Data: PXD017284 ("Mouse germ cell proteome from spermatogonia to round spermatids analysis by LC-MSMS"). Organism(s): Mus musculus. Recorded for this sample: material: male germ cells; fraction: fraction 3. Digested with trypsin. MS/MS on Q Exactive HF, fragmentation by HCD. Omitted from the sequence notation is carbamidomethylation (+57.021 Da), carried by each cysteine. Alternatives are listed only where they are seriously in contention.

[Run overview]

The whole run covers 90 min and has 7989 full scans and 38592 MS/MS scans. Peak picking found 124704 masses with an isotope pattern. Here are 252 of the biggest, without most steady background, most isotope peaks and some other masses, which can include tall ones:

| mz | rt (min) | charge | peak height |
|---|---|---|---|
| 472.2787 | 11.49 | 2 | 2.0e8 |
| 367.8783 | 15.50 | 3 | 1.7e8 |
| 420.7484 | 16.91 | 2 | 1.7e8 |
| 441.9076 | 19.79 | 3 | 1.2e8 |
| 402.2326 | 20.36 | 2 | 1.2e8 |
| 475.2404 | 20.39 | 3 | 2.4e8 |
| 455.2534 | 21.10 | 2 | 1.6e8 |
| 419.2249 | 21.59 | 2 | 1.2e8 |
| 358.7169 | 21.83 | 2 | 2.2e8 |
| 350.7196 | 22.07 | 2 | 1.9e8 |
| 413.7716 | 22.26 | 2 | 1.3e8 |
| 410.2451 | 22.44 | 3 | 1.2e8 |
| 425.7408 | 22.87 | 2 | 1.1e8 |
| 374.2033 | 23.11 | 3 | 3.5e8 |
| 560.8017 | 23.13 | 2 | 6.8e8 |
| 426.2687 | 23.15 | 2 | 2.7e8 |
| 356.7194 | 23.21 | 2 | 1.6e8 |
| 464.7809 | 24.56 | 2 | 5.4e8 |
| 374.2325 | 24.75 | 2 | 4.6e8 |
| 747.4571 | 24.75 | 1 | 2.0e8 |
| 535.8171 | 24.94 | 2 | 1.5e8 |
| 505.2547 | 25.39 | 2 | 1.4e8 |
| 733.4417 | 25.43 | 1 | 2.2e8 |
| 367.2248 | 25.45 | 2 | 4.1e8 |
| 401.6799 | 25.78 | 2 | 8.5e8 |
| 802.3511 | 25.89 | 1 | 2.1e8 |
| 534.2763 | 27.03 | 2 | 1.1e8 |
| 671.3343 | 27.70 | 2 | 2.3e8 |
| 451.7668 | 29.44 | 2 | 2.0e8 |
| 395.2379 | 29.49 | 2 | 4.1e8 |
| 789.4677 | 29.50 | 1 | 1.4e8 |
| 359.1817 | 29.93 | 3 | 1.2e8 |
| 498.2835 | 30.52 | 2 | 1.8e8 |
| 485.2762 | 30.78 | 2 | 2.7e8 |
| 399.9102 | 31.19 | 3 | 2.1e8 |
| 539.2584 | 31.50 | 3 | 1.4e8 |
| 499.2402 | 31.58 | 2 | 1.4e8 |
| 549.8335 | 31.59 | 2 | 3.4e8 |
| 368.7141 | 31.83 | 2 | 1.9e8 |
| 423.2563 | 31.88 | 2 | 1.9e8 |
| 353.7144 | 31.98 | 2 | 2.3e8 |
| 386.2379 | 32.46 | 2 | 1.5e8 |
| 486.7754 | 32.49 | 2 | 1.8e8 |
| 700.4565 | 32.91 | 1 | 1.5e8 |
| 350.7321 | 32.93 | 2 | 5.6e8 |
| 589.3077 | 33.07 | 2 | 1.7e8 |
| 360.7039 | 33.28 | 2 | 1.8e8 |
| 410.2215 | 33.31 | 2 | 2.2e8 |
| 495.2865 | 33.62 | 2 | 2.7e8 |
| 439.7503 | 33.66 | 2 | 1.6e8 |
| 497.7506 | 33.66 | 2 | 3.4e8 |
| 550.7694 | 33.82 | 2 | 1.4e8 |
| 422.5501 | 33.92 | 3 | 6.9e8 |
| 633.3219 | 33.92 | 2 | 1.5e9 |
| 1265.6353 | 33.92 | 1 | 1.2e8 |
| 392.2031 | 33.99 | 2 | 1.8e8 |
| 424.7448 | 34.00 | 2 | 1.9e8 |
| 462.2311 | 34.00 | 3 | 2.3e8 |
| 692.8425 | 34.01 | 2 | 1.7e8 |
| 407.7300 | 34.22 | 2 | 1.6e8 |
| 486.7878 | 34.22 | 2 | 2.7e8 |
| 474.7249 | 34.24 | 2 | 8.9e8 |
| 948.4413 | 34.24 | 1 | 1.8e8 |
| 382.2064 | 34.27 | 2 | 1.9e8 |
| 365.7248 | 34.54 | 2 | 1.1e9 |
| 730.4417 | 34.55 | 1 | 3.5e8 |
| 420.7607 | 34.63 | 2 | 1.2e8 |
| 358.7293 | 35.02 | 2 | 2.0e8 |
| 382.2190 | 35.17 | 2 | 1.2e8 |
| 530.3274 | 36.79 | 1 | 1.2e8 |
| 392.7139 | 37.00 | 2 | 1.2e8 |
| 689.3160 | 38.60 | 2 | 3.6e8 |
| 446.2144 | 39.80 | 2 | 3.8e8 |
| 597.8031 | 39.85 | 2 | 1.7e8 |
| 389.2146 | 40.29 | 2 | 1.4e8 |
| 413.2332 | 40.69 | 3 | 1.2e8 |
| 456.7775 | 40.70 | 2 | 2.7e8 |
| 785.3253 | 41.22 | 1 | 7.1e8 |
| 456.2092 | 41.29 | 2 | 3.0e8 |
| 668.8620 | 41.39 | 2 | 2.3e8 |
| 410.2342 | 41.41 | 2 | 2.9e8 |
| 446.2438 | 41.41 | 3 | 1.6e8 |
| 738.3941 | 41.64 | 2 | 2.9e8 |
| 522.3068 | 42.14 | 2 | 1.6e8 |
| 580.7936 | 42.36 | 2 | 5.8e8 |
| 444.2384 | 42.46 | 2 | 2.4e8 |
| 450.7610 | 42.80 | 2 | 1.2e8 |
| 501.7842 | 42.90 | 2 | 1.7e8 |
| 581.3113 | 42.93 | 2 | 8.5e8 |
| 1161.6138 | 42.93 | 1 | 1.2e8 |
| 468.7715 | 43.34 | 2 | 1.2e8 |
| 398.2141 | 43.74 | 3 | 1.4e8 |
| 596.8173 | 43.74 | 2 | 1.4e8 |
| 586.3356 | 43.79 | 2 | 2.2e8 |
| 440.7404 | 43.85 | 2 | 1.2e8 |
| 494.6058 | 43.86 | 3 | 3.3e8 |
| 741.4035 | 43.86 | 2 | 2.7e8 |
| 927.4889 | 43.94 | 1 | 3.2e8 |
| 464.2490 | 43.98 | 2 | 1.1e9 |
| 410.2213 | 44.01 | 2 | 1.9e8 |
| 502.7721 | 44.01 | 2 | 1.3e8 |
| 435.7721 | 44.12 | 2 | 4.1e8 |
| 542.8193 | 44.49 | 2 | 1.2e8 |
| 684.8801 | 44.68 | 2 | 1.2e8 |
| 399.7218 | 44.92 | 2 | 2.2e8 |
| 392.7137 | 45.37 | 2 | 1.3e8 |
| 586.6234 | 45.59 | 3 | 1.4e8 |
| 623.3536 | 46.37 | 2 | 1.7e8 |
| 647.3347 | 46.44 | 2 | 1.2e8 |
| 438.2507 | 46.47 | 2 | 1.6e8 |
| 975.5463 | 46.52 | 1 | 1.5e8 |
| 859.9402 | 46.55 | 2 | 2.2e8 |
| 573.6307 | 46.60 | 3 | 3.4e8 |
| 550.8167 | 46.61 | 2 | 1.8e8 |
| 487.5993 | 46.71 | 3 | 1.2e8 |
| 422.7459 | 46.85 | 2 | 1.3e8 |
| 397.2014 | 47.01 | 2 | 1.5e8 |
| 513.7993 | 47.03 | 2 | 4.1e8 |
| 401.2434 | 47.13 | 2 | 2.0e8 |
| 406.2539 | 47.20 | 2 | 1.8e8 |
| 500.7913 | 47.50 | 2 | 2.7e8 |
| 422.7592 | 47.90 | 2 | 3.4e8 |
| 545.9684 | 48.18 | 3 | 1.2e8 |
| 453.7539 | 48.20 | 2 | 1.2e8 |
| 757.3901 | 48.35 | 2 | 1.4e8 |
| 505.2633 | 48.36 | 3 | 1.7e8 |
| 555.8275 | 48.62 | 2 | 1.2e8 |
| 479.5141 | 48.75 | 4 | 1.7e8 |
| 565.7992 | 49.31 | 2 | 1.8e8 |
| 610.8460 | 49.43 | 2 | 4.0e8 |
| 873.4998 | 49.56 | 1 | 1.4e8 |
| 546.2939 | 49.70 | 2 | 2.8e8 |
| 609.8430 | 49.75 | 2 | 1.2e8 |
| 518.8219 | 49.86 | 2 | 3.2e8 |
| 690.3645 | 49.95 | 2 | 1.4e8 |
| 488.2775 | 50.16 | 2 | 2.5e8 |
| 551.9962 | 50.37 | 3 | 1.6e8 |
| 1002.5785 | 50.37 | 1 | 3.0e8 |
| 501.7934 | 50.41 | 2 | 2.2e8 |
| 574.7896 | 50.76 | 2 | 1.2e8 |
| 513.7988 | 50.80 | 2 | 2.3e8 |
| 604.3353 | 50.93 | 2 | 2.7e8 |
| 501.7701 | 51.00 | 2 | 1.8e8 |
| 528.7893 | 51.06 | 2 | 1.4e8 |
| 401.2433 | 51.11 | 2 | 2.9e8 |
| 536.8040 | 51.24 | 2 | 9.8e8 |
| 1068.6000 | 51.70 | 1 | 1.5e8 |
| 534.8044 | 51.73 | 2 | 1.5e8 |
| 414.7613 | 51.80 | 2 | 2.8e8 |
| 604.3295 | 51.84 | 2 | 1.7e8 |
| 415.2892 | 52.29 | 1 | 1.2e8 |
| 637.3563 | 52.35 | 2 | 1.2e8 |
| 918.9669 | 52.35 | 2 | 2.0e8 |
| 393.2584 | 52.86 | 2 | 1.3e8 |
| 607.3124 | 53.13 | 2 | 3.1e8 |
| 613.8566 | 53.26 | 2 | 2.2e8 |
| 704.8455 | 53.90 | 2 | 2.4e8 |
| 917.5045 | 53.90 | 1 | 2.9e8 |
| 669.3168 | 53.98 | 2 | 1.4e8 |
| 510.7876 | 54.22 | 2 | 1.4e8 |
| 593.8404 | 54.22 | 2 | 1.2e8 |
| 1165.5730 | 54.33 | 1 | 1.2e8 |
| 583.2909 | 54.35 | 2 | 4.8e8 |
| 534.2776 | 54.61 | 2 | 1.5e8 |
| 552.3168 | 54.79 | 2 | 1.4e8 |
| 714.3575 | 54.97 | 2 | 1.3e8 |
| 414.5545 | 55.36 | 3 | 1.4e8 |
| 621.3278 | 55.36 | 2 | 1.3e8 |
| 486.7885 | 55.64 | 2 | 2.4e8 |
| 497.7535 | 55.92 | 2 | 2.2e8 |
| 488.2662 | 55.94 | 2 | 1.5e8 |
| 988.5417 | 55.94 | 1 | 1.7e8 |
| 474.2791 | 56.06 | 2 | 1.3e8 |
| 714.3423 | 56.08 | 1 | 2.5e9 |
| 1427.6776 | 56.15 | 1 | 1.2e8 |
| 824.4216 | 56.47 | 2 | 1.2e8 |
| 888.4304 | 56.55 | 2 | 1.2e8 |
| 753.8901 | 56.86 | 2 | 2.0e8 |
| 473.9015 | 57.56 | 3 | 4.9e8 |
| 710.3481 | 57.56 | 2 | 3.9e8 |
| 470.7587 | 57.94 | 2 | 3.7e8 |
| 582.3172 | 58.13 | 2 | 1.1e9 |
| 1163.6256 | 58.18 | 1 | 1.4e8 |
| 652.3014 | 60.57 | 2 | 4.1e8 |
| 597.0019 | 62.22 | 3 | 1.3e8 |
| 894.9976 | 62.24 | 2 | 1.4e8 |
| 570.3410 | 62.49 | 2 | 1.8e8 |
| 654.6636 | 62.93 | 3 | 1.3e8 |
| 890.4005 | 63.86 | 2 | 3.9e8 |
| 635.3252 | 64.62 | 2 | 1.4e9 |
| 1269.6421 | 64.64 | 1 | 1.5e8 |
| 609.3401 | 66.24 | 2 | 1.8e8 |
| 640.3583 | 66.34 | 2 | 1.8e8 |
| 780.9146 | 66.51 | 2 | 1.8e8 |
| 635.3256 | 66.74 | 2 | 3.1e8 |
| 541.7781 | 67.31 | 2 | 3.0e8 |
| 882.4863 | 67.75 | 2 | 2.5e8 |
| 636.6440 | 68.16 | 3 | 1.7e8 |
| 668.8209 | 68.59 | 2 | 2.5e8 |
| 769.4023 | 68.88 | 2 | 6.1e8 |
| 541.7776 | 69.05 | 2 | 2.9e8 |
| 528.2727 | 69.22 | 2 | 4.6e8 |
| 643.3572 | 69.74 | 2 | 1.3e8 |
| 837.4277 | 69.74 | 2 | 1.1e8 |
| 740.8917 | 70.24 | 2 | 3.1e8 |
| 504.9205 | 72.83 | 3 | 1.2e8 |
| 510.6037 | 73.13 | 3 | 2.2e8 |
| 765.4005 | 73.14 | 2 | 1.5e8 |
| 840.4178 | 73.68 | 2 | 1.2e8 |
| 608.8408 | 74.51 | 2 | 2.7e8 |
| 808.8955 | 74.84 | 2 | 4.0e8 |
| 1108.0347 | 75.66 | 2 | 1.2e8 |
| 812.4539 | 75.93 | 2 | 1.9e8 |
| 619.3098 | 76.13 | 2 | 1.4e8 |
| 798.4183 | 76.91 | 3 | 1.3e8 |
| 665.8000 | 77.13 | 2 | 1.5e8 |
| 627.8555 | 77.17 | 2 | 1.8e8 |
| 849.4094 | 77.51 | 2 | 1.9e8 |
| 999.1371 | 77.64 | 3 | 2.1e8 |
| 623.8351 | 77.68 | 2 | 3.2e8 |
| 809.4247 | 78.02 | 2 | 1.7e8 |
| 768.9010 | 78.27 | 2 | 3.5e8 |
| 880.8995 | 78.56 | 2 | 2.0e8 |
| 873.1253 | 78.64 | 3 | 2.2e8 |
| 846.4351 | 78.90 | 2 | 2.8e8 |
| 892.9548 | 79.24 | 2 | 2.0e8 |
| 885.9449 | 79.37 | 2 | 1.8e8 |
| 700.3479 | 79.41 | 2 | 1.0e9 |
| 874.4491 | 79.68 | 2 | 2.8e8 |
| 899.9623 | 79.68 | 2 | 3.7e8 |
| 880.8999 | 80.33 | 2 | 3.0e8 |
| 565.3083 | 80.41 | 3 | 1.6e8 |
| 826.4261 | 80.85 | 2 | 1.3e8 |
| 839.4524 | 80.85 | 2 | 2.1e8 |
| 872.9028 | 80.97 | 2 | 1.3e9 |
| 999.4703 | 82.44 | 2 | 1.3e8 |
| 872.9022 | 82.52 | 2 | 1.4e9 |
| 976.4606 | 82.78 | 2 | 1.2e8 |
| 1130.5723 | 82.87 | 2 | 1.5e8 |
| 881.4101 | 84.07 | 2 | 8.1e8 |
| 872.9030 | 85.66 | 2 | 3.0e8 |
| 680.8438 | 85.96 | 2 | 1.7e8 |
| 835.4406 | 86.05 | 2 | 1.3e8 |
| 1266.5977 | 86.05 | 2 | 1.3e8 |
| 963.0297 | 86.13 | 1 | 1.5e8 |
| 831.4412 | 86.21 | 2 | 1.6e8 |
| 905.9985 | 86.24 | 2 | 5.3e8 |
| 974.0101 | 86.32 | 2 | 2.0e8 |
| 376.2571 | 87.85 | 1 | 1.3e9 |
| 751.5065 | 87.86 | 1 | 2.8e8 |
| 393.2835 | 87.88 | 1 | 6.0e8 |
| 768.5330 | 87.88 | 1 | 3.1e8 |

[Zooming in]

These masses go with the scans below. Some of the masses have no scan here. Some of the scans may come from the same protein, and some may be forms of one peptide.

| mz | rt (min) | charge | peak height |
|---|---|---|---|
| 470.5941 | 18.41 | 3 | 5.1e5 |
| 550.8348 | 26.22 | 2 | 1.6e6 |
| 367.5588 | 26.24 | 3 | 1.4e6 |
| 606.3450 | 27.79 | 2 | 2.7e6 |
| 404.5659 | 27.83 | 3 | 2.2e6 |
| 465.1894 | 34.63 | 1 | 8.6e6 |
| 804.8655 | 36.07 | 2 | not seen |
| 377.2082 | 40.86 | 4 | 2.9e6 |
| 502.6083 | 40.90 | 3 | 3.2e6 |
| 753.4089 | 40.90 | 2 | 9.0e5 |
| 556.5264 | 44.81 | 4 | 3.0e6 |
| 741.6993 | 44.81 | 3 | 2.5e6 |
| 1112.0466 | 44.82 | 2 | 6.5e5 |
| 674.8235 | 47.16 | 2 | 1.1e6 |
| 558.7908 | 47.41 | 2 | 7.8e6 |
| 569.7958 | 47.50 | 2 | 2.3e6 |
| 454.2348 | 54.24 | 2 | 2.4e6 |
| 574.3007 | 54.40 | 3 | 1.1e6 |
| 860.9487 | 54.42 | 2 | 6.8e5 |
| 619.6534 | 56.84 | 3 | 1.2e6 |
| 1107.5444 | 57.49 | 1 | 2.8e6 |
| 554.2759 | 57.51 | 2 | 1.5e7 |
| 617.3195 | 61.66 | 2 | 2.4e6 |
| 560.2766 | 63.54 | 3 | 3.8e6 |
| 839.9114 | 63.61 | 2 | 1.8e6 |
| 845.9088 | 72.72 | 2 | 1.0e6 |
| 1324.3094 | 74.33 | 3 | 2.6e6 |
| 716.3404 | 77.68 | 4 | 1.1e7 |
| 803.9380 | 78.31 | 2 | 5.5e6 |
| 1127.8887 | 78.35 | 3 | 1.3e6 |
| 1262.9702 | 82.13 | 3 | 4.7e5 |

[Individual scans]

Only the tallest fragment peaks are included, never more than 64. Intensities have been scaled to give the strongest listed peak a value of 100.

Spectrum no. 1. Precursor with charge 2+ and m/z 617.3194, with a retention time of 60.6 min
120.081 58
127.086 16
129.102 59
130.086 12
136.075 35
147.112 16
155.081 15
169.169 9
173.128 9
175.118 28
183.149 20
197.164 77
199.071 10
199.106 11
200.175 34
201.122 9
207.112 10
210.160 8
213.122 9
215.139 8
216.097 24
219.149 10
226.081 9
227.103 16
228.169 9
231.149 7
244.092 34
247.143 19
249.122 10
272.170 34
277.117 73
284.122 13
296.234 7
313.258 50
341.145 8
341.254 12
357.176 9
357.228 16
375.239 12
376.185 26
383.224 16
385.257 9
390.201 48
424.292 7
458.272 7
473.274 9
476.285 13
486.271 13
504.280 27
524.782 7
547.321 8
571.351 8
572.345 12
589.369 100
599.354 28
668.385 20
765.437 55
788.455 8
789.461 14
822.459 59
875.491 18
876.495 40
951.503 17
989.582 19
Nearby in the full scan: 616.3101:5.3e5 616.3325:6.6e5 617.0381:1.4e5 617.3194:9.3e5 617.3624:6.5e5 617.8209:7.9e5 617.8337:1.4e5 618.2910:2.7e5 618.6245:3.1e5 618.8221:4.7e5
Assignment: AGGPEGPPWLPR (prob. 0.99)
From: Tubulin--tyrosine ligase-like protein 12 (Ttll12, Q3UDE2)
Fragment matches: y(7) (822.459), y(6) (765.437), y(2) (272.170), y(1) (175.118), y(5) (668.385), y(8) (951.503), y(6)++ (383.224), y(3) (385.257), y(9)++ (524.782)
Further peaks fit a co-eluting peptide: NELSGALTGLTR (2+, m/z 616.33): b(2) (244.092), b(3) (357.176), y(5) (547.321), y(8) (788.455), y(9) (875.491)

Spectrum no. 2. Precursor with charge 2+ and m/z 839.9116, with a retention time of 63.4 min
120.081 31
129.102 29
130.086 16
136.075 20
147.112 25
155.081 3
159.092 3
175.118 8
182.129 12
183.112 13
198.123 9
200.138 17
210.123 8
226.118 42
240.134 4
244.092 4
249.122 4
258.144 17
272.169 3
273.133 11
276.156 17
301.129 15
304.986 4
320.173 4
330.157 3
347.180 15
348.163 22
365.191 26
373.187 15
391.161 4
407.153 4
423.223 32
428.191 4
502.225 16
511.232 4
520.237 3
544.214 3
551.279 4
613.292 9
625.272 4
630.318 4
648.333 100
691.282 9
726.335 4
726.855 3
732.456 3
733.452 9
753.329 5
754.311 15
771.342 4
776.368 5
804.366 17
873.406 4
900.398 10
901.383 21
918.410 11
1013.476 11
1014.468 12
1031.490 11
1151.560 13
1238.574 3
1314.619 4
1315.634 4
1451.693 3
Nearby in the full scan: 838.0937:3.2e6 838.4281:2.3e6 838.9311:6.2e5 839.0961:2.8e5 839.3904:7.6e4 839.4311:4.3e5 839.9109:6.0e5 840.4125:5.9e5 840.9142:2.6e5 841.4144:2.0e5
Assignment: QVHYNEFIPQFEK (prob. 0.99)
From: Tubulin--tyrosine ligase-like protein 12 (Ttll12, Q3UDE2)
Fragment matches: y(5) (648.333), internal PQ (226.118), y(3) (423.223), immonium F (120.081), y(1)-H2O (129.102), b(3) (365.191), y(1) (147.112), b(3)-NH3 (348.163), b(7)-NH3 (901.383), immonium Y (136.075), y(2) (276.156), y(2)-H2O (258.144), a(2) (200.138), y(1)-NH3 (130.086), internal PQFE (502.225), b(6)-NH3 (754.311), internal PQF (373.187), internal HY (301.129), b(3)-H2O (347.180), y(9) (1151.560), b(8)-NH3 (1014.468), b(8) (1031.490), b(8)-H2O (1013.476), internal HY-CO (273.133), b(7) (918.410), b(7)-H2O (900.398), internal PQ-CO (198.123), b(2)-H2O (210.123), b(6)-H2O (753.329), internal NE (244.092), b(6) (771.342), b(4)-NH3 (511.232), internal NEF (391.161), b(5)-NH3 (625.272), y(5)-H2O (630.318), y(4) (551.279), internal YNE (407.153), y(10) (1314.619), b(10)-H2O (1238.574), internal HYNE (544.214), y(11) (1451.693)

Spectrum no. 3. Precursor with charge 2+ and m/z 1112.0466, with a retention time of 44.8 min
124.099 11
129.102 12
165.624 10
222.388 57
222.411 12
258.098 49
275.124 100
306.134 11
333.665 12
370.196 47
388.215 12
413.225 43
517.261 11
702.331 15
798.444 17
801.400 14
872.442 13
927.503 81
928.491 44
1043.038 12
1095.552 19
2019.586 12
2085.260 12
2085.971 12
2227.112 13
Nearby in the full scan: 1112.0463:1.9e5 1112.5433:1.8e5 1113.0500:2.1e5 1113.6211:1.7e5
Assignment: HHLENAVEGHVQTFTFTQK (prob. 0.90)
From: E3 ubiquitin-protein ligase UBR2 (Ubr2, Q6WKZ8)
Fragment matches: b(2) (275.124), b(3)-H2O (370.196), b(6) (702.331), b(7) (801.400), y(7) (872.442), b(3) (388.215), y(1)-H2O (129.102), b(4) (517.261)

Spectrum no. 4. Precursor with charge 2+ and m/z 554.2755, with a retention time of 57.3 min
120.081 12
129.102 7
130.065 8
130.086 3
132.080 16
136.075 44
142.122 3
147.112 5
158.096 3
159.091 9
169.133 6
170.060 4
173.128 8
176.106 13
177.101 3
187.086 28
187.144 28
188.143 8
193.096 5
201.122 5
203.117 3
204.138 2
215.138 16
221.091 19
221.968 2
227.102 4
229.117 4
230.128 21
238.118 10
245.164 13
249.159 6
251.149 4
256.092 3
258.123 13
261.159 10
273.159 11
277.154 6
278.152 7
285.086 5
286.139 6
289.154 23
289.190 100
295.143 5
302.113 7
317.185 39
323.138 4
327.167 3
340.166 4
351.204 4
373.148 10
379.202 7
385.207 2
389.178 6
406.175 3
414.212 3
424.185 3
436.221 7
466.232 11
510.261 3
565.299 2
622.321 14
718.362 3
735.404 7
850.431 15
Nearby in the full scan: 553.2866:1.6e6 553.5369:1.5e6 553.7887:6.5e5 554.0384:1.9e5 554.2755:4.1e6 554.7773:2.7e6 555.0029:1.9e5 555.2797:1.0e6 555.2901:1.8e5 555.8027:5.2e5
Assignment: AWDIGVSTMK (prob. 0.99)
From: Peptidyl-prolyl cis-trans isomerase FKBP5 (Fkbp5, Q64378)
Fragment matches: a(2) (230.128), y(8) (850.431), y(6) (622.321), b(2) (258.123), y(4) (466.232), b(3) (373.148), immonium W (159.091), y(2) (278.152), y(1)-H2O (129.102), y(3) (379.202), y(7) (735.404), y(1) (147.112), y(1)-NH3 (130.086), y(5) (565.299)

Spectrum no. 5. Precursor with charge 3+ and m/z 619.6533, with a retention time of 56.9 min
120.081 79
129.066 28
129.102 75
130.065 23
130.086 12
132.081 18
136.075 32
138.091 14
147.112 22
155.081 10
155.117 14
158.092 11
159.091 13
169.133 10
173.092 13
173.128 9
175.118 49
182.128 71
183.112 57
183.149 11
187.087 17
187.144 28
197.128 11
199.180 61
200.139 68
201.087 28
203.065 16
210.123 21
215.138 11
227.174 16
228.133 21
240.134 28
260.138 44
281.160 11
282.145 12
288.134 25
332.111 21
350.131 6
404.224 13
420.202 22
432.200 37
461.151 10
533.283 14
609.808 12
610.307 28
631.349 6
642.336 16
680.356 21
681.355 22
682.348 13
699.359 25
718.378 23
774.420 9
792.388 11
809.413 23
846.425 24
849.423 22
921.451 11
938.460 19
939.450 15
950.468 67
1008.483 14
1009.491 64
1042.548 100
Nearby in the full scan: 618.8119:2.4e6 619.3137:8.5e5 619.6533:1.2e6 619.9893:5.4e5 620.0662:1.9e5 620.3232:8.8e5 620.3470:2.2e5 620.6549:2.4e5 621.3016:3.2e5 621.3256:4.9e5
Assignment: ILSDEEKPVFGPLPCR (prob. 0.90)
From: E3 ubiquitin-protein ligase UBR2 (Ubr2, Q6WKZ8)
Fragment matches: y(9) (1042.548), immonium F (120.081), a(2) (199.180), y(1) (175.118), y(3) (432.200), y(6) (699.359), y(7) (846.425), y(5) (642.336), b(2) (227.174), y(1)-NH3 (158.092), internal SDEE (461.151)

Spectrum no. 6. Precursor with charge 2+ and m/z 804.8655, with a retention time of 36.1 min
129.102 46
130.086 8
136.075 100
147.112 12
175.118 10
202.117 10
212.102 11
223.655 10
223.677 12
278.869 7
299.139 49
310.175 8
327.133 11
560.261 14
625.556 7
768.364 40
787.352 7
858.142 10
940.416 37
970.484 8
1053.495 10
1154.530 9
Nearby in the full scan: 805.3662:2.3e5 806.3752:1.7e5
Assignment: YYQTIGN(+0.98)HASYYK (prob. 0.98)
From: 26S proteasome non-ATPase regulatory subunit 13 (Psmd13, Q9WVJ2)
Fragment matches: immonium Y (136.075), a(2) (299.139), y(1)-H2O (129.102), y(6) (768.364), y(8) (940.416), y(1) (147.112), b(2) (327.133), y(9) (1053.495), y(1)-NH3 (130.086), y(2) (310.175)

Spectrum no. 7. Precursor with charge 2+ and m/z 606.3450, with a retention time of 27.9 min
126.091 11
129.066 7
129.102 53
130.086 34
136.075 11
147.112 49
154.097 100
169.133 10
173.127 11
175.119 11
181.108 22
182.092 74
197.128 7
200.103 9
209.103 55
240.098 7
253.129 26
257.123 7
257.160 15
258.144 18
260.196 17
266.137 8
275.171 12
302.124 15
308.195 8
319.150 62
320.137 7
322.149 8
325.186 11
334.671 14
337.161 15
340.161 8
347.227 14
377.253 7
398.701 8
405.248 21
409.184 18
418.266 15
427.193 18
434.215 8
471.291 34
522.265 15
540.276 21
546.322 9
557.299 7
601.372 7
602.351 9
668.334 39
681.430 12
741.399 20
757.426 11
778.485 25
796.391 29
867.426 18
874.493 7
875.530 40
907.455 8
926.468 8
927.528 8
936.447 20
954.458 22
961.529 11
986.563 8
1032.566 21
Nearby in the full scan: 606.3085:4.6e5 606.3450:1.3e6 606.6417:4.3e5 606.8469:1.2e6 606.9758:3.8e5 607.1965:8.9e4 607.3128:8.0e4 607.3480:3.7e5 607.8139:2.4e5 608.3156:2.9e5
Assignment: HAQPPPLPVQK (prob. 0.99)
From: SR-related and CTD-associated factor 8 (Scaf8, Q6DID3)
Fragment matches: b(3)-H2O (319.150), b(2) (209.103), y(1)-H2O (129.102), y(1) (147.112), y(8) (875.530), y(1)-NH3 (130.086), y(4) (471.291), y(7) (778.485), a(2) (181.108), internal PPPL (405.248), b(7) (741.399), y(2)-NH3 (258.144), b(3) (337.161), y(2)-H2O (257.160), y(6) (681.430), y(2) (275.171), internal PVQ (325.186), b(4) (434.215), internal PPL (308.195), b(5)++ (266.137), y(9)-NH3 (986.563), internal PPPLPV (601.372), b(3)-NH3 (320.137)

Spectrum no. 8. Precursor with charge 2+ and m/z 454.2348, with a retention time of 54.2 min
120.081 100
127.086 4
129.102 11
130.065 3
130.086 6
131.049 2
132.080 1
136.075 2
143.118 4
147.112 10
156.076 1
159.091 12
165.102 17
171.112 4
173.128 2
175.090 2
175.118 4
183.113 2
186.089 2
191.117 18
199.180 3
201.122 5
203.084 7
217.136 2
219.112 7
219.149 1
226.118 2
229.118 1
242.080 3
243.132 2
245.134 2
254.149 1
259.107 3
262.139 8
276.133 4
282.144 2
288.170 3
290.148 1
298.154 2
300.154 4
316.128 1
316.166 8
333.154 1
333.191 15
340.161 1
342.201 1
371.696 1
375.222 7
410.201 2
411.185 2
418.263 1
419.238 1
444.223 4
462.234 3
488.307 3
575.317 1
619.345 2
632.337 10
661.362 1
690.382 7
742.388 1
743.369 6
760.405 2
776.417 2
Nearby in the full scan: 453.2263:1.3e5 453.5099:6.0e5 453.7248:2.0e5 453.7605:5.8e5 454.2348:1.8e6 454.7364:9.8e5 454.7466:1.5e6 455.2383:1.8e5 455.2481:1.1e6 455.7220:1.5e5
Assignment: FQGLEWK (prob. 0.99)
From: ATP-binding cassette sub-family B member 6 (Abcb6, Q9DC29)
Fragment matches: immonium F (120.081), y(2) (333.191), immonium W (159.091), y(1)-H2O (129.102), y(1) (147.112), y(5) (632.337), y(2)-NH3 (316.166), y(1)-NH3 (130.086), y(6)-NH3 (743.369), internal GL (171.112), y(3)-H2O (444.223), internal GL-CO (143.118), internal GLE (300.154), b(2) (276.133), b(2)-NH3 (259.107), y(3) (462.234), internal LE (243.132), internal GLE-H2O (282.144), y(4) (575.317), b(3)-NH3 (316.128), y(6)-H2O++ (371.696), y(6)-H2O (742.388), b(3) (333.154)
Further peaks fit a co-eluting peptide: AFAMIIDK (2+, m/z 454.75): b(2) (219.112), y(2) (262.139), b(3) (290.148), y(3) (375.222), y(4) (488.307), y(5) (619.345), y(6) (690.382)

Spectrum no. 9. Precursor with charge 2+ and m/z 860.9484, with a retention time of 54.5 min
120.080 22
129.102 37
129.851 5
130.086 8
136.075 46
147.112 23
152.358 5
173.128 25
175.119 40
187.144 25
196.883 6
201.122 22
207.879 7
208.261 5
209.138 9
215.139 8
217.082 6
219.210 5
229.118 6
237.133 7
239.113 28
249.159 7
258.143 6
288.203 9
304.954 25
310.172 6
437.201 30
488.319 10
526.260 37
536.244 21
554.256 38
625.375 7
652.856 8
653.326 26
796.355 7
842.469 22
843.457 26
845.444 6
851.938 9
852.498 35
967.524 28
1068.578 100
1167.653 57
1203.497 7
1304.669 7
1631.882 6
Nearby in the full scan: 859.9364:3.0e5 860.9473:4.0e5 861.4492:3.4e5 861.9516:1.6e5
Assignment: SLDTHVTN(+0.98)NLHSIIR (prob. 0.95)
From: Tubulin--tyrosine ligase-like protein 12 (Ttll12, Q3UDE2)
Fragment matches: y(9) (1068.578), y(10) (1167.653), y(1) (175.119), b(5) (554.256), a(5) (526.260), y(7) (852.498), internal TH (239.113), y(8) (967.524), b(6) (653.326), a(2) (173.128), b(2) (201.122), b(5)-H2O (536.244), y(4) (488.319), p-H2O++ (851.938), internal HV-CO (209.138), y(2) (288.203), y(11)++ (652.856), y(5) (625.375), internal HV (237.133), internal DT (217.082), internal LD (229.118)

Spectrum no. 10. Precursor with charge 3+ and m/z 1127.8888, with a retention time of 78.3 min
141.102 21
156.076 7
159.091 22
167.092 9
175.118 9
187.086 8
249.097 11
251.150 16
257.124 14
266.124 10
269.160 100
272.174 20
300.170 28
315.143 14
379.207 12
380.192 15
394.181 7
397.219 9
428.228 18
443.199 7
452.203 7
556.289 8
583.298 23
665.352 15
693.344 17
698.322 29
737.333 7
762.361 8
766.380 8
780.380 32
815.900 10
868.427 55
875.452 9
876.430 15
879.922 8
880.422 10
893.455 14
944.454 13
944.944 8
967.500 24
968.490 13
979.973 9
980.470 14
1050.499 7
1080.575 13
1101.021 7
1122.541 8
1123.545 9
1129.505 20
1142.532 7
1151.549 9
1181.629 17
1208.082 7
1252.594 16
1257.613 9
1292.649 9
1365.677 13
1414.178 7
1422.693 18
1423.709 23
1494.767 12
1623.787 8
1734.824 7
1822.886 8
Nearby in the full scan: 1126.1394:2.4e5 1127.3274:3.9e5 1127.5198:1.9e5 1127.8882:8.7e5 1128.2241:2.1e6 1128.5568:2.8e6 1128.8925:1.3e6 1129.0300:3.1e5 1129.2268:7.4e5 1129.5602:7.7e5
Assignment: LWQQHSITEEIGHAQEANQTLVGIDWQHL (prob. 0.99)
From: E3 ubiquitin-protein ligase UBR2 (Ubr2, Q6WKZ8)
Fragment matches: y(2) (269.160), y(7) (868.427), b(6) (780.380), y(5) (698.322), b(2) (300.170), y(8) (967.500), y(12) (1423.709), y(4) (583.298), immonium W (159.091), a(2) (272.174), b(12) (1422.693), b(3) (428.228), b(5) (693.344), y(10) (1181.629), y(2)-H2O (251.150), b(10) (1252.594), y(15)++ (876.430), y(3)-NH3 (380.192), a(5) (665.352), y(17)++ (980.470), internal WQ (315.143), internal QQ (257.124), b(7) (893.455), y(9) (1080.575), b(16)++ (944.454), b(11) (1365.677), y(3)-H2O (379.207), y(13) (1494.767), b(14)++ (815.900), internal QH (266.124), b(15)++ isotope (880.422), b(7)-H2O (875.452), y(3) (397.219), b(9) (1123.545), y(11)-NH3 (1292.649), b(22)++ (1257.613), b(20)++ (1151.549), b(17)++ (979.973), b(15)++ (879.922), b(6)-H2O (762.361), b(4) (556.289), y(16) (1822.886), y(14) (1623.787), internal WQH (452.203), b(20)-H2O++ (1142.532), internal WQQ (443.199), y(15)-NH3 (1734.824), b(19)++ (1101.021), internal QQH (394.181), b(21)++ (1208.082)

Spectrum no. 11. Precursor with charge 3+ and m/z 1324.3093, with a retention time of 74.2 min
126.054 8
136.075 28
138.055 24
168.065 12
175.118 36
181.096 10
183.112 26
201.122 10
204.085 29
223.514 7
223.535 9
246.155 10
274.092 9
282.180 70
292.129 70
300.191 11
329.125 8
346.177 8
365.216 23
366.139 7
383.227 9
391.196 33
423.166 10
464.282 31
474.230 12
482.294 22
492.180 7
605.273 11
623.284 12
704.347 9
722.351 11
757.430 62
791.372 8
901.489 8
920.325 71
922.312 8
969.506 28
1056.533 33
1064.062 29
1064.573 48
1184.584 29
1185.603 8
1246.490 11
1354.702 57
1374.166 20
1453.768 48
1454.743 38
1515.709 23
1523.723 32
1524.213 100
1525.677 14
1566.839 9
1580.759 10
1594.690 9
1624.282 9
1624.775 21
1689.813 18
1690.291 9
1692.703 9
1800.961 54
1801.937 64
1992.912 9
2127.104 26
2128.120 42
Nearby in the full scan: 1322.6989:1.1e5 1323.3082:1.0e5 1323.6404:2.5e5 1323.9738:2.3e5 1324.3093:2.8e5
Assignment: VTVYQMSLPSDSTGMEDPTQPHIVGIQSPDQQAALAR picked at isotope +3 (prob. 0.90)
From: Evolutionarily conserved signaling intermediate in Toll pathway, mitochondrial (Ecsit, Q9QZH6)
Fragment matches: y(29)++ isotope (1524.213), b(3)-H2O (282.180), internal YQ (292.129), y(7) (757.430), y(13) (1354.702), y(17) (1800.961), y(14) (1453.768), y(20) isotope (2128.120), y(1) (175.118), y(10) (1056.533), internal VYQ (391.196), y(29)++ (1523.723), y(20)++ (1064.062), immonium Y (136.075), y(9) (969.506), b(2)-H2O (183.112), y(20) (2127.104), y(26)++ (1374.166), b(3) (300.191), b(6) (722.351), b(2) (201.122), y(2) (246.155), internal YQM (423.166), y(15) (1566.839), b(6)-H2O (704.347), b(7)-H2O (791.372)

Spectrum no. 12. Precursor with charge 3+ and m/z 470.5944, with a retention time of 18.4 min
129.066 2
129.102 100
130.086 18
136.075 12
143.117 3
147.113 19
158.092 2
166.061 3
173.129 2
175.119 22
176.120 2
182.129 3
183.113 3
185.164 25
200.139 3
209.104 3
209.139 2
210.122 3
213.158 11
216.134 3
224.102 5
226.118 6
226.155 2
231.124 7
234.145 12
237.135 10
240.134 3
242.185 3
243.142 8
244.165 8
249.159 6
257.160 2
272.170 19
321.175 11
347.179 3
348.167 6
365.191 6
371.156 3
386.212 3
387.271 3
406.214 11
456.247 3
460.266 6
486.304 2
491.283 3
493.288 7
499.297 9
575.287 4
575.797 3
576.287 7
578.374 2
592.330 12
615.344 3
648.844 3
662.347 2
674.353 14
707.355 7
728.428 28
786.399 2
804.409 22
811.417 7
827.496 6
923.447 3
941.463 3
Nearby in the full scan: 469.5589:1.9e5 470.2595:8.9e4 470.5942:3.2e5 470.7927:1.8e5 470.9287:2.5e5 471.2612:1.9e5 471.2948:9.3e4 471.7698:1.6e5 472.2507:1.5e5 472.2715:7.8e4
Assignment: LKQVHPDTGISSK (prob. 0.99)
From: Histone H2B type 1-C/E/G (H2bc4, Q6ZWY9) (or a close relative)
Fragment matches: y(1)-H2O (129.102), y(8) (804.409), y(1) (147.113), y(1)-NH3 (130.086), y(6) (592.330), y(2) (234.145), y(3) (321.175), y(5)-H2O++ (237.135), internal KQVH (493.288), y(11)-NH3++ (576.287), y(7) (707.355), internal QVH (365.191), b(2) (242.185), internal PDTG (371.156), y(9) (941.463), y(5) (491.283), y(2)-H2O (216.134), y(11)-H2O++ (575.797), y(9)-H2O (923.447), y(12)++ (648.844), y(8)-H2O (786.399), b(4)-H2O++ (226.155)

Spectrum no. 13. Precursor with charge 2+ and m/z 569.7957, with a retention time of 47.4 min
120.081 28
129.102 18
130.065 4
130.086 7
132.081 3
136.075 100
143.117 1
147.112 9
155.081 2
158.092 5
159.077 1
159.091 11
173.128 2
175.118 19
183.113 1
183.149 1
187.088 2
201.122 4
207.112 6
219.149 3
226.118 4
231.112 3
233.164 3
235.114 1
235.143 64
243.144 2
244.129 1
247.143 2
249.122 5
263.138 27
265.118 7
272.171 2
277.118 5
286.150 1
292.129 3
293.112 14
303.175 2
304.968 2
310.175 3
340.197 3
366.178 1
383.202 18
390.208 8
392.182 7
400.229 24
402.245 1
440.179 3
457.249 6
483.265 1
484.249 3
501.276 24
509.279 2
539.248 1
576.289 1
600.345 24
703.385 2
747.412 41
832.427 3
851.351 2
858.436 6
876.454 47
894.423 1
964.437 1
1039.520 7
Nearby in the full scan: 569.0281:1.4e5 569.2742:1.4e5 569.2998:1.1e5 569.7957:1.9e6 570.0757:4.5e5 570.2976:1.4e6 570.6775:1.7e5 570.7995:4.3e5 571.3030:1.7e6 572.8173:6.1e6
Assignment: VYEFVTPGAR (prob. 0.99)
From: Interferon regulatory factor 3 (Irf3, P70671)
Fragment matches: immonium Y (136.075), a(2) (235.143), y(8) (876.454), y(7) (747.412), immonium F (120.081), b(2) (263.138), y(4) (400.229), y(5) (501.276), y(6) (600.345), y(1) (175.118), y(4)-NH3 (383.202), internal YE (293.112), internal YE-CO (265.118), y(9) (1039.520), b(3) (392.182), y(8)-H2O (858.436), internal EF (277.118), internal EF-CO (249.122), y(1)-NH3 (158.092), internal PGA (226.118), internal VT (201.122), internal YEF (440.179), internal FV-CO (219.149), y(5)-NH3 (484.249), internal FV (247.143), internal PG (155.081), internal VT-CO (173.128), y(3) (303.175), y(5)-H2O (483.265), y(3)-NH3 (286.150), b(4) (539.248), internal VT-H2O (183.113)

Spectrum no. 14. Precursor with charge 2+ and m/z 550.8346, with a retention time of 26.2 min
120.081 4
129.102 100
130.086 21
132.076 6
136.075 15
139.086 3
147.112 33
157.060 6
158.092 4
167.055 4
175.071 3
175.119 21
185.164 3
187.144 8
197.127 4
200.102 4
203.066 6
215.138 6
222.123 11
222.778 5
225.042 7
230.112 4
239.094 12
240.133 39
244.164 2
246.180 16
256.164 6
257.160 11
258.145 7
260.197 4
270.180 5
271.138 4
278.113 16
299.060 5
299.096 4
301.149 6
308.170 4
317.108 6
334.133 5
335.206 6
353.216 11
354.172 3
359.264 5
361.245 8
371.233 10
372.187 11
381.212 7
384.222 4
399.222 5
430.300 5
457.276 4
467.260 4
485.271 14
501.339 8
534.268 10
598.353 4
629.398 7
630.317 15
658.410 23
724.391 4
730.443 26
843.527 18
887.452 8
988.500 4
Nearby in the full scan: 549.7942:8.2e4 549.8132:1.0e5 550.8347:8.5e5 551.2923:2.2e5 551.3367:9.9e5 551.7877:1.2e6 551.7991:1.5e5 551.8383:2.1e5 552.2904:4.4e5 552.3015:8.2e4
Assignment: EKLTQAAIVK (prob. 0.99)
From: Peptidyl-prolyl cis-trans isomerase FKBP5 (Fkbp5, Q64378)
Fragment matches: y(1)-H2O (129.102), b(2)-H2O (240.133), y(1) (147.112), y(7) (730.443), y(1)-NH3 (130.086), y(8) (843.527), y(2) (246.180), b(3)-H2O (353.216), internal TQAA (372.187), b(3) (371.233), y(5) (501.339), b(2) (258.145), y(6) (629.398), internal TQA (301.149), internal AAI (256.164), y(3) (359.264), y(4) (430.300), b(7)-H2O (724.391), internal QAAI (384.222), internal QAA (271.138)

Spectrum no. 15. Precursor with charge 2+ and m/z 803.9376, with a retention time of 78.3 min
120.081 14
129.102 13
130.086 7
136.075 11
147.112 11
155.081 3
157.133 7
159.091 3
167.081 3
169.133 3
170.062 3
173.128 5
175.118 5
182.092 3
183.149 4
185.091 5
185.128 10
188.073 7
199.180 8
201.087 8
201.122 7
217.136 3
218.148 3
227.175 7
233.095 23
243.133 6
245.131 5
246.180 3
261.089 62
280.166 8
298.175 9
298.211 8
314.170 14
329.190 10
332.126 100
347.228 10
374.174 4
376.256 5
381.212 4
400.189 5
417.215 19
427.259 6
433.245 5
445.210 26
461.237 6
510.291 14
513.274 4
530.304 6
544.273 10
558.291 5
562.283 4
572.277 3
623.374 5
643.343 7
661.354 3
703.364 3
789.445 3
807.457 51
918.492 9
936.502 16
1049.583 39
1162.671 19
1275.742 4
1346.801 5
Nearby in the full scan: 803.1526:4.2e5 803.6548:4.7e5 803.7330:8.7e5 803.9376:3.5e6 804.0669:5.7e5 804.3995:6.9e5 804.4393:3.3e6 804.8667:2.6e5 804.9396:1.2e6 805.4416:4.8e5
Assignment: MEALILEPSLYTVK (prob. 0.99)
From: Coatomer subunit zeta-1 (Copz1, P61924)
Fragment matches: b(3) (332.126), b(2) (261.089), y(7) (807.457), y(9) (1049.583), b(4) (445.210), a(2) (233.095), y(10) (1162.671), a(4) (417.215), y(8) (936.502), internal EAL (314.170), y(4) (510.291), y(1)-H2O (129.102), y(1) (147.112), immonium Y (136.075), y(3) (347.228), internal AL (185.128), y(8)-H2O (918.492), internal PSL (298.175), internal ALI (298.211), internal EA (201.087), internal LI-CO (199.180), internal PSL-H2O (280.166), y(1)-NH3 (130.086), internal SL (201.122), internal LI (227.175), internal AL-CO (157.133), internal LE (243.133), internal PSLY (461.237), internal SL-CO (173.128), y(5) (623.374), b(5) (558.291), y(12) (1346.801), internal PS (185.091), internal PSLYT (562.283), y(11) (1275.742), internal PS-H2O (167.081), internal PSLYTV (661.354), y(7)-H2O (789.445), y(2) (246.180)

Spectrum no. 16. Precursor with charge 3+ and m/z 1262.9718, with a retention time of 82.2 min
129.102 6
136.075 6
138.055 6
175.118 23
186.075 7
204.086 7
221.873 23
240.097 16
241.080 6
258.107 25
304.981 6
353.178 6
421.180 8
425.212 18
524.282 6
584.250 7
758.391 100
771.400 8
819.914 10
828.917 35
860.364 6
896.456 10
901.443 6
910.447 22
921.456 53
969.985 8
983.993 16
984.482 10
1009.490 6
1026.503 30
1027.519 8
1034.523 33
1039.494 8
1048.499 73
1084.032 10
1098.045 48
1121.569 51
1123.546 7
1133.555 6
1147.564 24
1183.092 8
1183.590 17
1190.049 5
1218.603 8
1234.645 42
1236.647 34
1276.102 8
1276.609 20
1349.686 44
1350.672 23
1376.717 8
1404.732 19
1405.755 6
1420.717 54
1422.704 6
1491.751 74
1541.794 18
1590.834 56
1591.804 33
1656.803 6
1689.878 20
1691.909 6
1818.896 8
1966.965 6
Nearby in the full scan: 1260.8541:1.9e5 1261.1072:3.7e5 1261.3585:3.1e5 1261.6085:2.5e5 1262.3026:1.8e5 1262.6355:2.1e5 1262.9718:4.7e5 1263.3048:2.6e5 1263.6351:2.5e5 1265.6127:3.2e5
Assignment: EQLEEQLRPLPAHDYFEVVAADLSLYPHVYSR picked at isotope +2 (prob. 0.99)
From: UPF3 regulator of nonsense transcripts homolog A (Yeast) (Upf3a, Q3ULJ3)
Fragment matches: y(6) (758.391), y(13) (1491.751), b(17)++ (1048.499), y(14) (1590.834), y(12) (1420.717), y(7) (921.456), y(9) (1121.569), b(18)++ (1098.045), y(11) (1349.686), y(10) (1234.645), b(14)++ (828.917), b(10) (1236.647), y(8) (1034.523), b(8) (1026.503), b(2) (258.107), b(19)++ (1147.564), y(1) (175.118), b(15)++ (910.447), b(22)++ isotope (1276.609), y(15) (1689.878), b(12) (1404.732), y(3) (425.212), b(13) (1541.794), b(20)++ isotope (1183.590), b(16)++ (983.993), b(2)-H2O (240.097), b(14)-H2O++ (819.914), b(17)-H2O++ (1039.494), b(22)++ (1276.102), y(16) (1818.896), b(13)++ (771.400), internal PAHD (421.180), b(21)++ (1218.603), b(20)++ (1183.092), b(3)-H2O (353.178), b(8)-NH3 (1009.490), b(16) (1966.965), y(4) (524.282), immonium Y (136.075), b(15)-H2O++ (901.443), b(2)-NH3 (241.080), b(14) (1656.803)

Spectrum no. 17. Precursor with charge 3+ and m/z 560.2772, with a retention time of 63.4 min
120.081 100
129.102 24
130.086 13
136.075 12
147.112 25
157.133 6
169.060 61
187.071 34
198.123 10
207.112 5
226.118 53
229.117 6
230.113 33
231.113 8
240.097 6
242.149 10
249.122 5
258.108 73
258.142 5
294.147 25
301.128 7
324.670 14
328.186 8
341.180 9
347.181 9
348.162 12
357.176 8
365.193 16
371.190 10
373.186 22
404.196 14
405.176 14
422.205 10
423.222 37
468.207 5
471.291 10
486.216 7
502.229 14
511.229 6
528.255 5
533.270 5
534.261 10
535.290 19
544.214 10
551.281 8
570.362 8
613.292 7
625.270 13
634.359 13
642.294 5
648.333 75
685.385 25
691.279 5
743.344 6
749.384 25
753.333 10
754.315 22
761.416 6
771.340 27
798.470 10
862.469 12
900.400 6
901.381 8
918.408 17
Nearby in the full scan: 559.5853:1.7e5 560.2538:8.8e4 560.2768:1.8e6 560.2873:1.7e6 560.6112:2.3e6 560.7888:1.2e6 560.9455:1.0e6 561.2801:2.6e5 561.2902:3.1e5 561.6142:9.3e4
The same neutral mass as scan 2, at another charge and at about the same time. Shared peaks include that scan's b(3), b(6), b(7), y(1), y(3), y(4) and y(5).
Assignment: QVHYNEFIPQFEK (prob. 0.99)
From: Tubulin--tyrosine ligase-like protein 12 (Ttll12, Q3UDE2)
Fragment matches: immonium F (120.081), y(5) (648.333), internal PQ (226.118), y(3) (423.222), b(6) (771.340), y(1) (147.112), y(1)-H2O (129.102), internal PQF (373.186), b(6)-NH3 (754.315), b(7) (918.408), b(3) (365.193), y(5)++ (324.670), internal QFE (405.176), internal PQFE (502.229), y(1)-NH3 (130.086), b(5)-NH3 (625.270), immonium Y (136.075), b(3)-NH3 (348.162), internal HYNE (544.214), internal PQ-CO (198.123), b(6)-H2O (753.333), b(3)-H2O (347.181), y(4) (551.281), b(7)-NH3 (901.381), internal HY (301.128), y(6) (761.416), a(6) (743.344), b(4)-NH3 (511.229), b(7)-H2O (900.400), y(2)-H2O (258.142), y(4)-H2O (533.270), b(5) (642.294), b(4) (528.255)

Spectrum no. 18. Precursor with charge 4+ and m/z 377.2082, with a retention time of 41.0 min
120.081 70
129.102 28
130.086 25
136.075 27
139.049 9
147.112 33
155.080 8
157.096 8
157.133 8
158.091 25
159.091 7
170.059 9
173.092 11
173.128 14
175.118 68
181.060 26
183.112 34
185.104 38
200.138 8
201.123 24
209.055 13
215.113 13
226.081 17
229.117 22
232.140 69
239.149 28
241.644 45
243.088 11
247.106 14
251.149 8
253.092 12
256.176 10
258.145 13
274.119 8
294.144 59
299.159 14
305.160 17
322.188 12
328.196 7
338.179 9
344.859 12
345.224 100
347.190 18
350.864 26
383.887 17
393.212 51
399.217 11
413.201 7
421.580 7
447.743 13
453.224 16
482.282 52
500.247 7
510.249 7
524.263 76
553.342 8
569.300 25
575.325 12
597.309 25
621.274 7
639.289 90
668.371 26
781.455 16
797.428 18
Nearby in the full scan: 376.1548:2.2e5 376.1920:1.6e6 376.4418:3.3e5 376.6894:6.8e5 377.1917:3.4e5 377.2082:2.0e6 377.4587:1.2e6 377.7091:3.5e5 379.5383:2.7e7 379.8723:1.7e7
Assignment: ENLVRPSLDHLGR (prob. 0.99)
From: SR-related and CTD-associated factor 8 (Scaf8, Q6DID3)
Fragment matches: y(3) (345.224), y(2) (232.140), y(1) (175.118), y(4) (482.282), y(4)++ (241.644), y(9)+++ (350.864), y(1)-NH3 (158.091), y(5) (597.309), y(7) (797.428), y(6)-NH3++ (347.190), y(10)+++ (383.887), b(2)-H2O (226.081), y(5)++ (299.159), y(8)++ (447.743), y(2)-NH3 (215.113), y(10)++ (575.325), y(7)++ (399.217), y(11)+++ (421.580), internal PSLD (413.201), y(3)-NH3 (328.196)

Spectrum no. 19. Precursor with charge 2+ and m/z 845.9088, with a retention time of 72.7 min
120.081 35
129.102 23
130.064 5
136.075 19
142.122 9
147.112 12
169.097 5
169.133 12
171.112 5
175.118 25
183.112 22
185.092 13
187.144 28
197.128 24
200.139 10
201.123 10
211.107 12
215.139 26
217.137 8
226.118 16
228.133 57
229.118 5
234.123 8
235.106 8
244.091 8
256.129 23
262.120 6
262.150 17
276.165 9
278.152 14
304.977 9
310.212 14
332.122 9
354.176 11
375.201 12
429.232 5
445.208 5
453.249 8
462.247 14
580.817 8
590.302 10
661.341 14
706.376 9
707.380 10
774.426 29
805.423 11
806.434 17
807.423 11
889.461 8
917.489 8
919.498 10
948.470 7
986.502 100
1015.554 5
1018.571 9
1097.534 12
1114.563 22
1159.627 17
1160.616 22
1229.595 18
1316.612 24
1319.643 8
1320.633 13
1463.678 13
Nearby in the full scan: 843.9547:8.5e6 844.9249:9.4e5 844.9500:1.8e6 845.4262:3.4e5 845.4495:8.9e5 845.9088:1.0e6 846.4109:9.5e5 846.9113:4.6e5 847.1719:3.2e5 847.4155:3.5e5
Assignment: LNFSDQPDLAQWTR (prob. 0.99)
From: E3 ubiquitin-protein ligase UBR2 (Ubr2, Q6WKZ8)
Fragment matches: y(8) (986.502), b(2) (228.133), immonium F (120.081), y(6) (774.426), y(1) (175.118), y(11) (1316.612), y(9) (1114.563), b(11) (1229.595), internal QP (226.118), y(3) (462.247), y(5) (661.341), y(12) (1463.678), y(9)-NH3 (1097.534), b(3) (375.201), b(2)-NH3 (211.107), internal DL-CO (201.123), a(2) (200.139), y(4) (590.302), y(2) (276.165), internal DQ (244.091), y(7) (889.461), internal FS (235.106), internal NF-CO (234.123), internal NF (262.120), b(4)-NH3 (445.208), internal DL (229.118)

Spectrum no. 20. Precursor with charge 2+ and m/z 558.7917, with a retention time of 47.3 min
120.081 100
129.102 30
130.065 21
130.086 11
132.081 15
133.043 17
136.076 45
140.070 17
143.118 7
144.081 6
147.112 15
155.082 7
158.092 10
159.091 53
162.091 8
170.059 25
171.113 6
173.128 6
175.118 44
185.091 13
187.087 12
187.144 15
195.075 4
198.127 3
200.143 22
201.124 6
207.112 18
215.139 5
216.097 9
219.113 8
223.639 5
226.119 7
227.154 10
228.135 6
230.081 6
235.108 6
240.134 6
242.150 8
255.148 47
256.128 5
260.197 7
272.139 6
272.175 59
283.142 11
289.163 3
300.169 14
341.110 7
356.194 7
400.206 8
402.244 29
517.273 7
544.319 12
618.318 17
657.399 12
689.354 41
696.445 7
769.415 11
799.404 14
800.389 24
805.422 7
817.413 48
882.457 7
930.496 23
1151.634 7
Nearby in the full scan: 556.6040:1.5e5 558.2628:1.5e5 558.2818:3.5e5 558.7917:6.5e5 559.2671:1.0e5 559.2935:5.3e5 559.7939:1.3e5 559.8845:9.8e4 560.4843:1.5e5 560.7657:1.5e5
Assignment: WLQATDLNR (prob. 0.99)
From: E3 ubiquitin-protein ligase UBR2 (Ubr2, Q6WKZ8)
Fragment matches: a(2) (272.175), immonium W (159.091), y(7) (817.413), y(1) (175.118), y(6) (689.354), y(3) (402.244), y(7)-NH3 (800.389), y(8) (930.496), y(5) (618.318), y(7)-H2O (799.404), b(2) (300.169), y(1)-NH3 (158.092), y(7)-H2O++ (400.206), y(4) (517.273), y(2) (289.163)

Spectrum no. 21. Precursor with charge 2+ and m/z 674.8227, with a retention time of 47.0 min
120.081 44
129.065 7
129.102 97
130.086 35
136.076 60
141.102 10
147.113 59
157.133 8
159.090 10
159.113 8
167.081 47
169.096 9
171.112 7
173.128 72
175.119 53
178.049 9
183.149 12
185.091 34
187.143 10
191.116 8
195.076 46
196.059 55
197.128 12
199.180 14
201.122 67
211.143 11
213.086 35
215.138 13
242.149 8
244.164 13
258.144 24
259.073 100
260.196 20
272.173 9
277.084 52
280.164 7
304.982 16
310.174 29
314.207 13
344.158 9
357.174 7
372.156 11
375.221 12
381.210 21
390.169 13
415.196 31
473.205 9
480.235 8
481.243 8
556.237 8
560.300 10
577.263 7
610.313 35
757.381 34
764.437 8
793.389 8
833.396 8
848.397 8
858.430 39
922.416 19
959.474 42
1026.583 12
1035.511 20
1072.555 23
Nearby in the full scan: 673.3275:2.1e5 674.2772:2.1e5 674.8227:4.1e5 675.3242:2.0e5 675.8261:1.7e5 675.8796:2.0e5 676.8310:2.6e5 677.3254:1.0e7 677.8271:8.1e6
Assignment: EM(+15.99)LTTFGTAAYK (prob. 0.99)
From: E3 ubiquitin-protein ligase UBR2 (Ubr2, Q6WKZ8)
Fragment matches: b(2)-H2O (259.073), y(1)-H2O (129.102), immonium Y (136.076), y(1) (147.113), b(2) (277.084), immonium F (120.081), y(9) (959.474), y(8) (858.430), b(2)-CH4SO (213.086), y(1)-NH3 (130.086), y(6) (610.313), y(7) (757.381), y(2) (310.174), y(10) (1072.555), y(3) (381.210), b(3) (390.169), b(3)-H2O (372.156), b(4)-H2O (473.205), b(8)-CH4SO (833.396), y(9)++ (480.235)

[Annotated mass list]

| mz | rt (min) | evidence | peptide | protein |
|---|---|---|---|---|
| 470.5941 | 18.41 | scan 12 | LKQVHPDTGISSK | H2bc4 (or a close relative) |
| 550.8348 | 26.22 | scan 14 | EKLTQAAIVK | Fkbp5 |
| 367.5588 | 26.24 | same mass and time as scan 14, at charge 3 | EKLTQAAIVK | Fkbp5 |
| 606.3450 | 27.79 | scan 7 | HAQPPPLPVQK | Scaf8 |
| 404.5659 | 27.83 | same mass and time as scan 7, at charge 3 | HAQPPPLPVQK | Scaf8 |
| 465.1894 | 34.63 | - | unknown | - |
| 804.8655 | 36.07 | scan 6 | YYQTIGN(+0.98)HASYYK | Psmd13 |
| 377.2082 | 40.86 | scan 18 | ENLVRPSLDHLGR | Scaf8 |
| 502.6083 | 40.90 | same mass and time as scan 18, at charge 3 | ENLVRPSLDHLGR | Scaf8 |
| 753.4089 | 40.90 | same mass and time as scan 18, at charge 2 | ENLVRPSLDHLGR | Scaf8 |
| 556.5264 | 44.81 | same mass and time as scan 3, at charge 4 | HHLENAVEGHVQTFTFTQK | Ubr2 |
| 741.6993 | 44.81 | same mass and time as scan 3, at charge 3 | HHLENAVEGHVQTFTFTQK | Ubr2 |
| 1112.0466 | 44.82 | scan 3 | HHLENAVEGHVQTFTFTQK | Ubr2 |
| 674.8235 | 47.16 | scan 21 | EM(+15.99)LTTFGTAAYK | Ubr2 |
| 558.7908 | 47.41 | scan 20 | WLQATDLNR | Ubr2 |
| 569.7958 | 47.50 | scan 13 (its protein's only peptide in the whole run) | VYEFVTPGAR | Irf3 (rests on one peptide) |
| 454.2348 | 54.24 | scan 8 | FQGLEWK | Abcb6 |
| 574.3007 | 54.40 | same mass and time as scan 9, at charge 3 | SLDTHVTN(+0.98)NLHSIIR | Ttll12 |
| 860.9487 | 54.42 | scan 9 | SLDTHVTN(+0.98)NLHSIIR | Ttll12 |
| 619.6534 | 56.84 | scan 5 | ILSDEEKPVFGPLPCR | Ubr2 |
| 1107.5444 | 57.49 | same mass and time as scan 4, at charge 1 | AWDIGVSTMK | Fkbp5 |
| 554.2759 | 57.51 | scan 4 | AWDIGVSTMK | Fkbp5 |
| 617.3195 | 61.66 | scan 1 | AGGPEGPPWLPR | Ttll12 |
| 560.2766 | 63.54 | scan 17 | QVHYNEFIPQFEK | Ttll12 |
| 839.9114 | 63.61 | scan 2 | QVHYNEFIPQFEK | Ttll12 |
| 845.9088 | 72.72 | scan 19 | LNFSDQPDLAQWTR | Ubr2 |
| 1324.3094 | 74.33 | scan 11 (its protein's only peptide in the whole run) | VTVYQMSLPSDSTGMEDPTQPHIVGIQSPDQQAALAR picked at isotope +3 | Ecsit (rests on one peptide) |
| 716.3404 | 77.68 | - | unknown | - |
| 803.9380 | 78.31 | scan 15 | MEALILEPSLYTVK | Copz1 |
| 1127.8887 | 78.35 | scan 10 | LWQQHSITEEIGHAQEANQTLVGIDWQHL | Ubr2 |
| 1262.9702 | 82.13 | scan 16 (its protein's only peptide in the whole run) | EQLEEQLRPLPAHDYFEVVAADLSLYPHVYSR picked at isotope +2 | Upf3a (rests on one peptide) |

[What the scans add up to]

- Scans 1, 2, 9 and 17: 3 peptides of Tubulin--tyrosine ligase-like protein 12 (Ttll12, Q3UDE2). These scans cover residues 373-384, 421-435 and 520-532 of its 639 residues.
- Scans 3, 5, 10, 19, 20 and 21: 6 peptides of E3 ubiquitin-protein ligase UBR2 (Ubr2, Q6WKZ8). These scans cover residues 28-36, 937-955, 1235-1248, 1303-1314, 1346-1361 and 1727-1755 of its 1755 residues.
- Scans 4 and 14: 2 peptides of Peptidyl-prolyl cis-trans isomerase FKBP5 (Fkbp5, Q64378). These scans cover residues 89-98 and 263-272 of its 456 residues.
- Scans 7 and 18: 2 peptides of SR-related and CTD-associated factor 8 (Scaf8, Q6DID3). These scans cover residues 1067-1079 and 1219-1229 of its 1268 residues.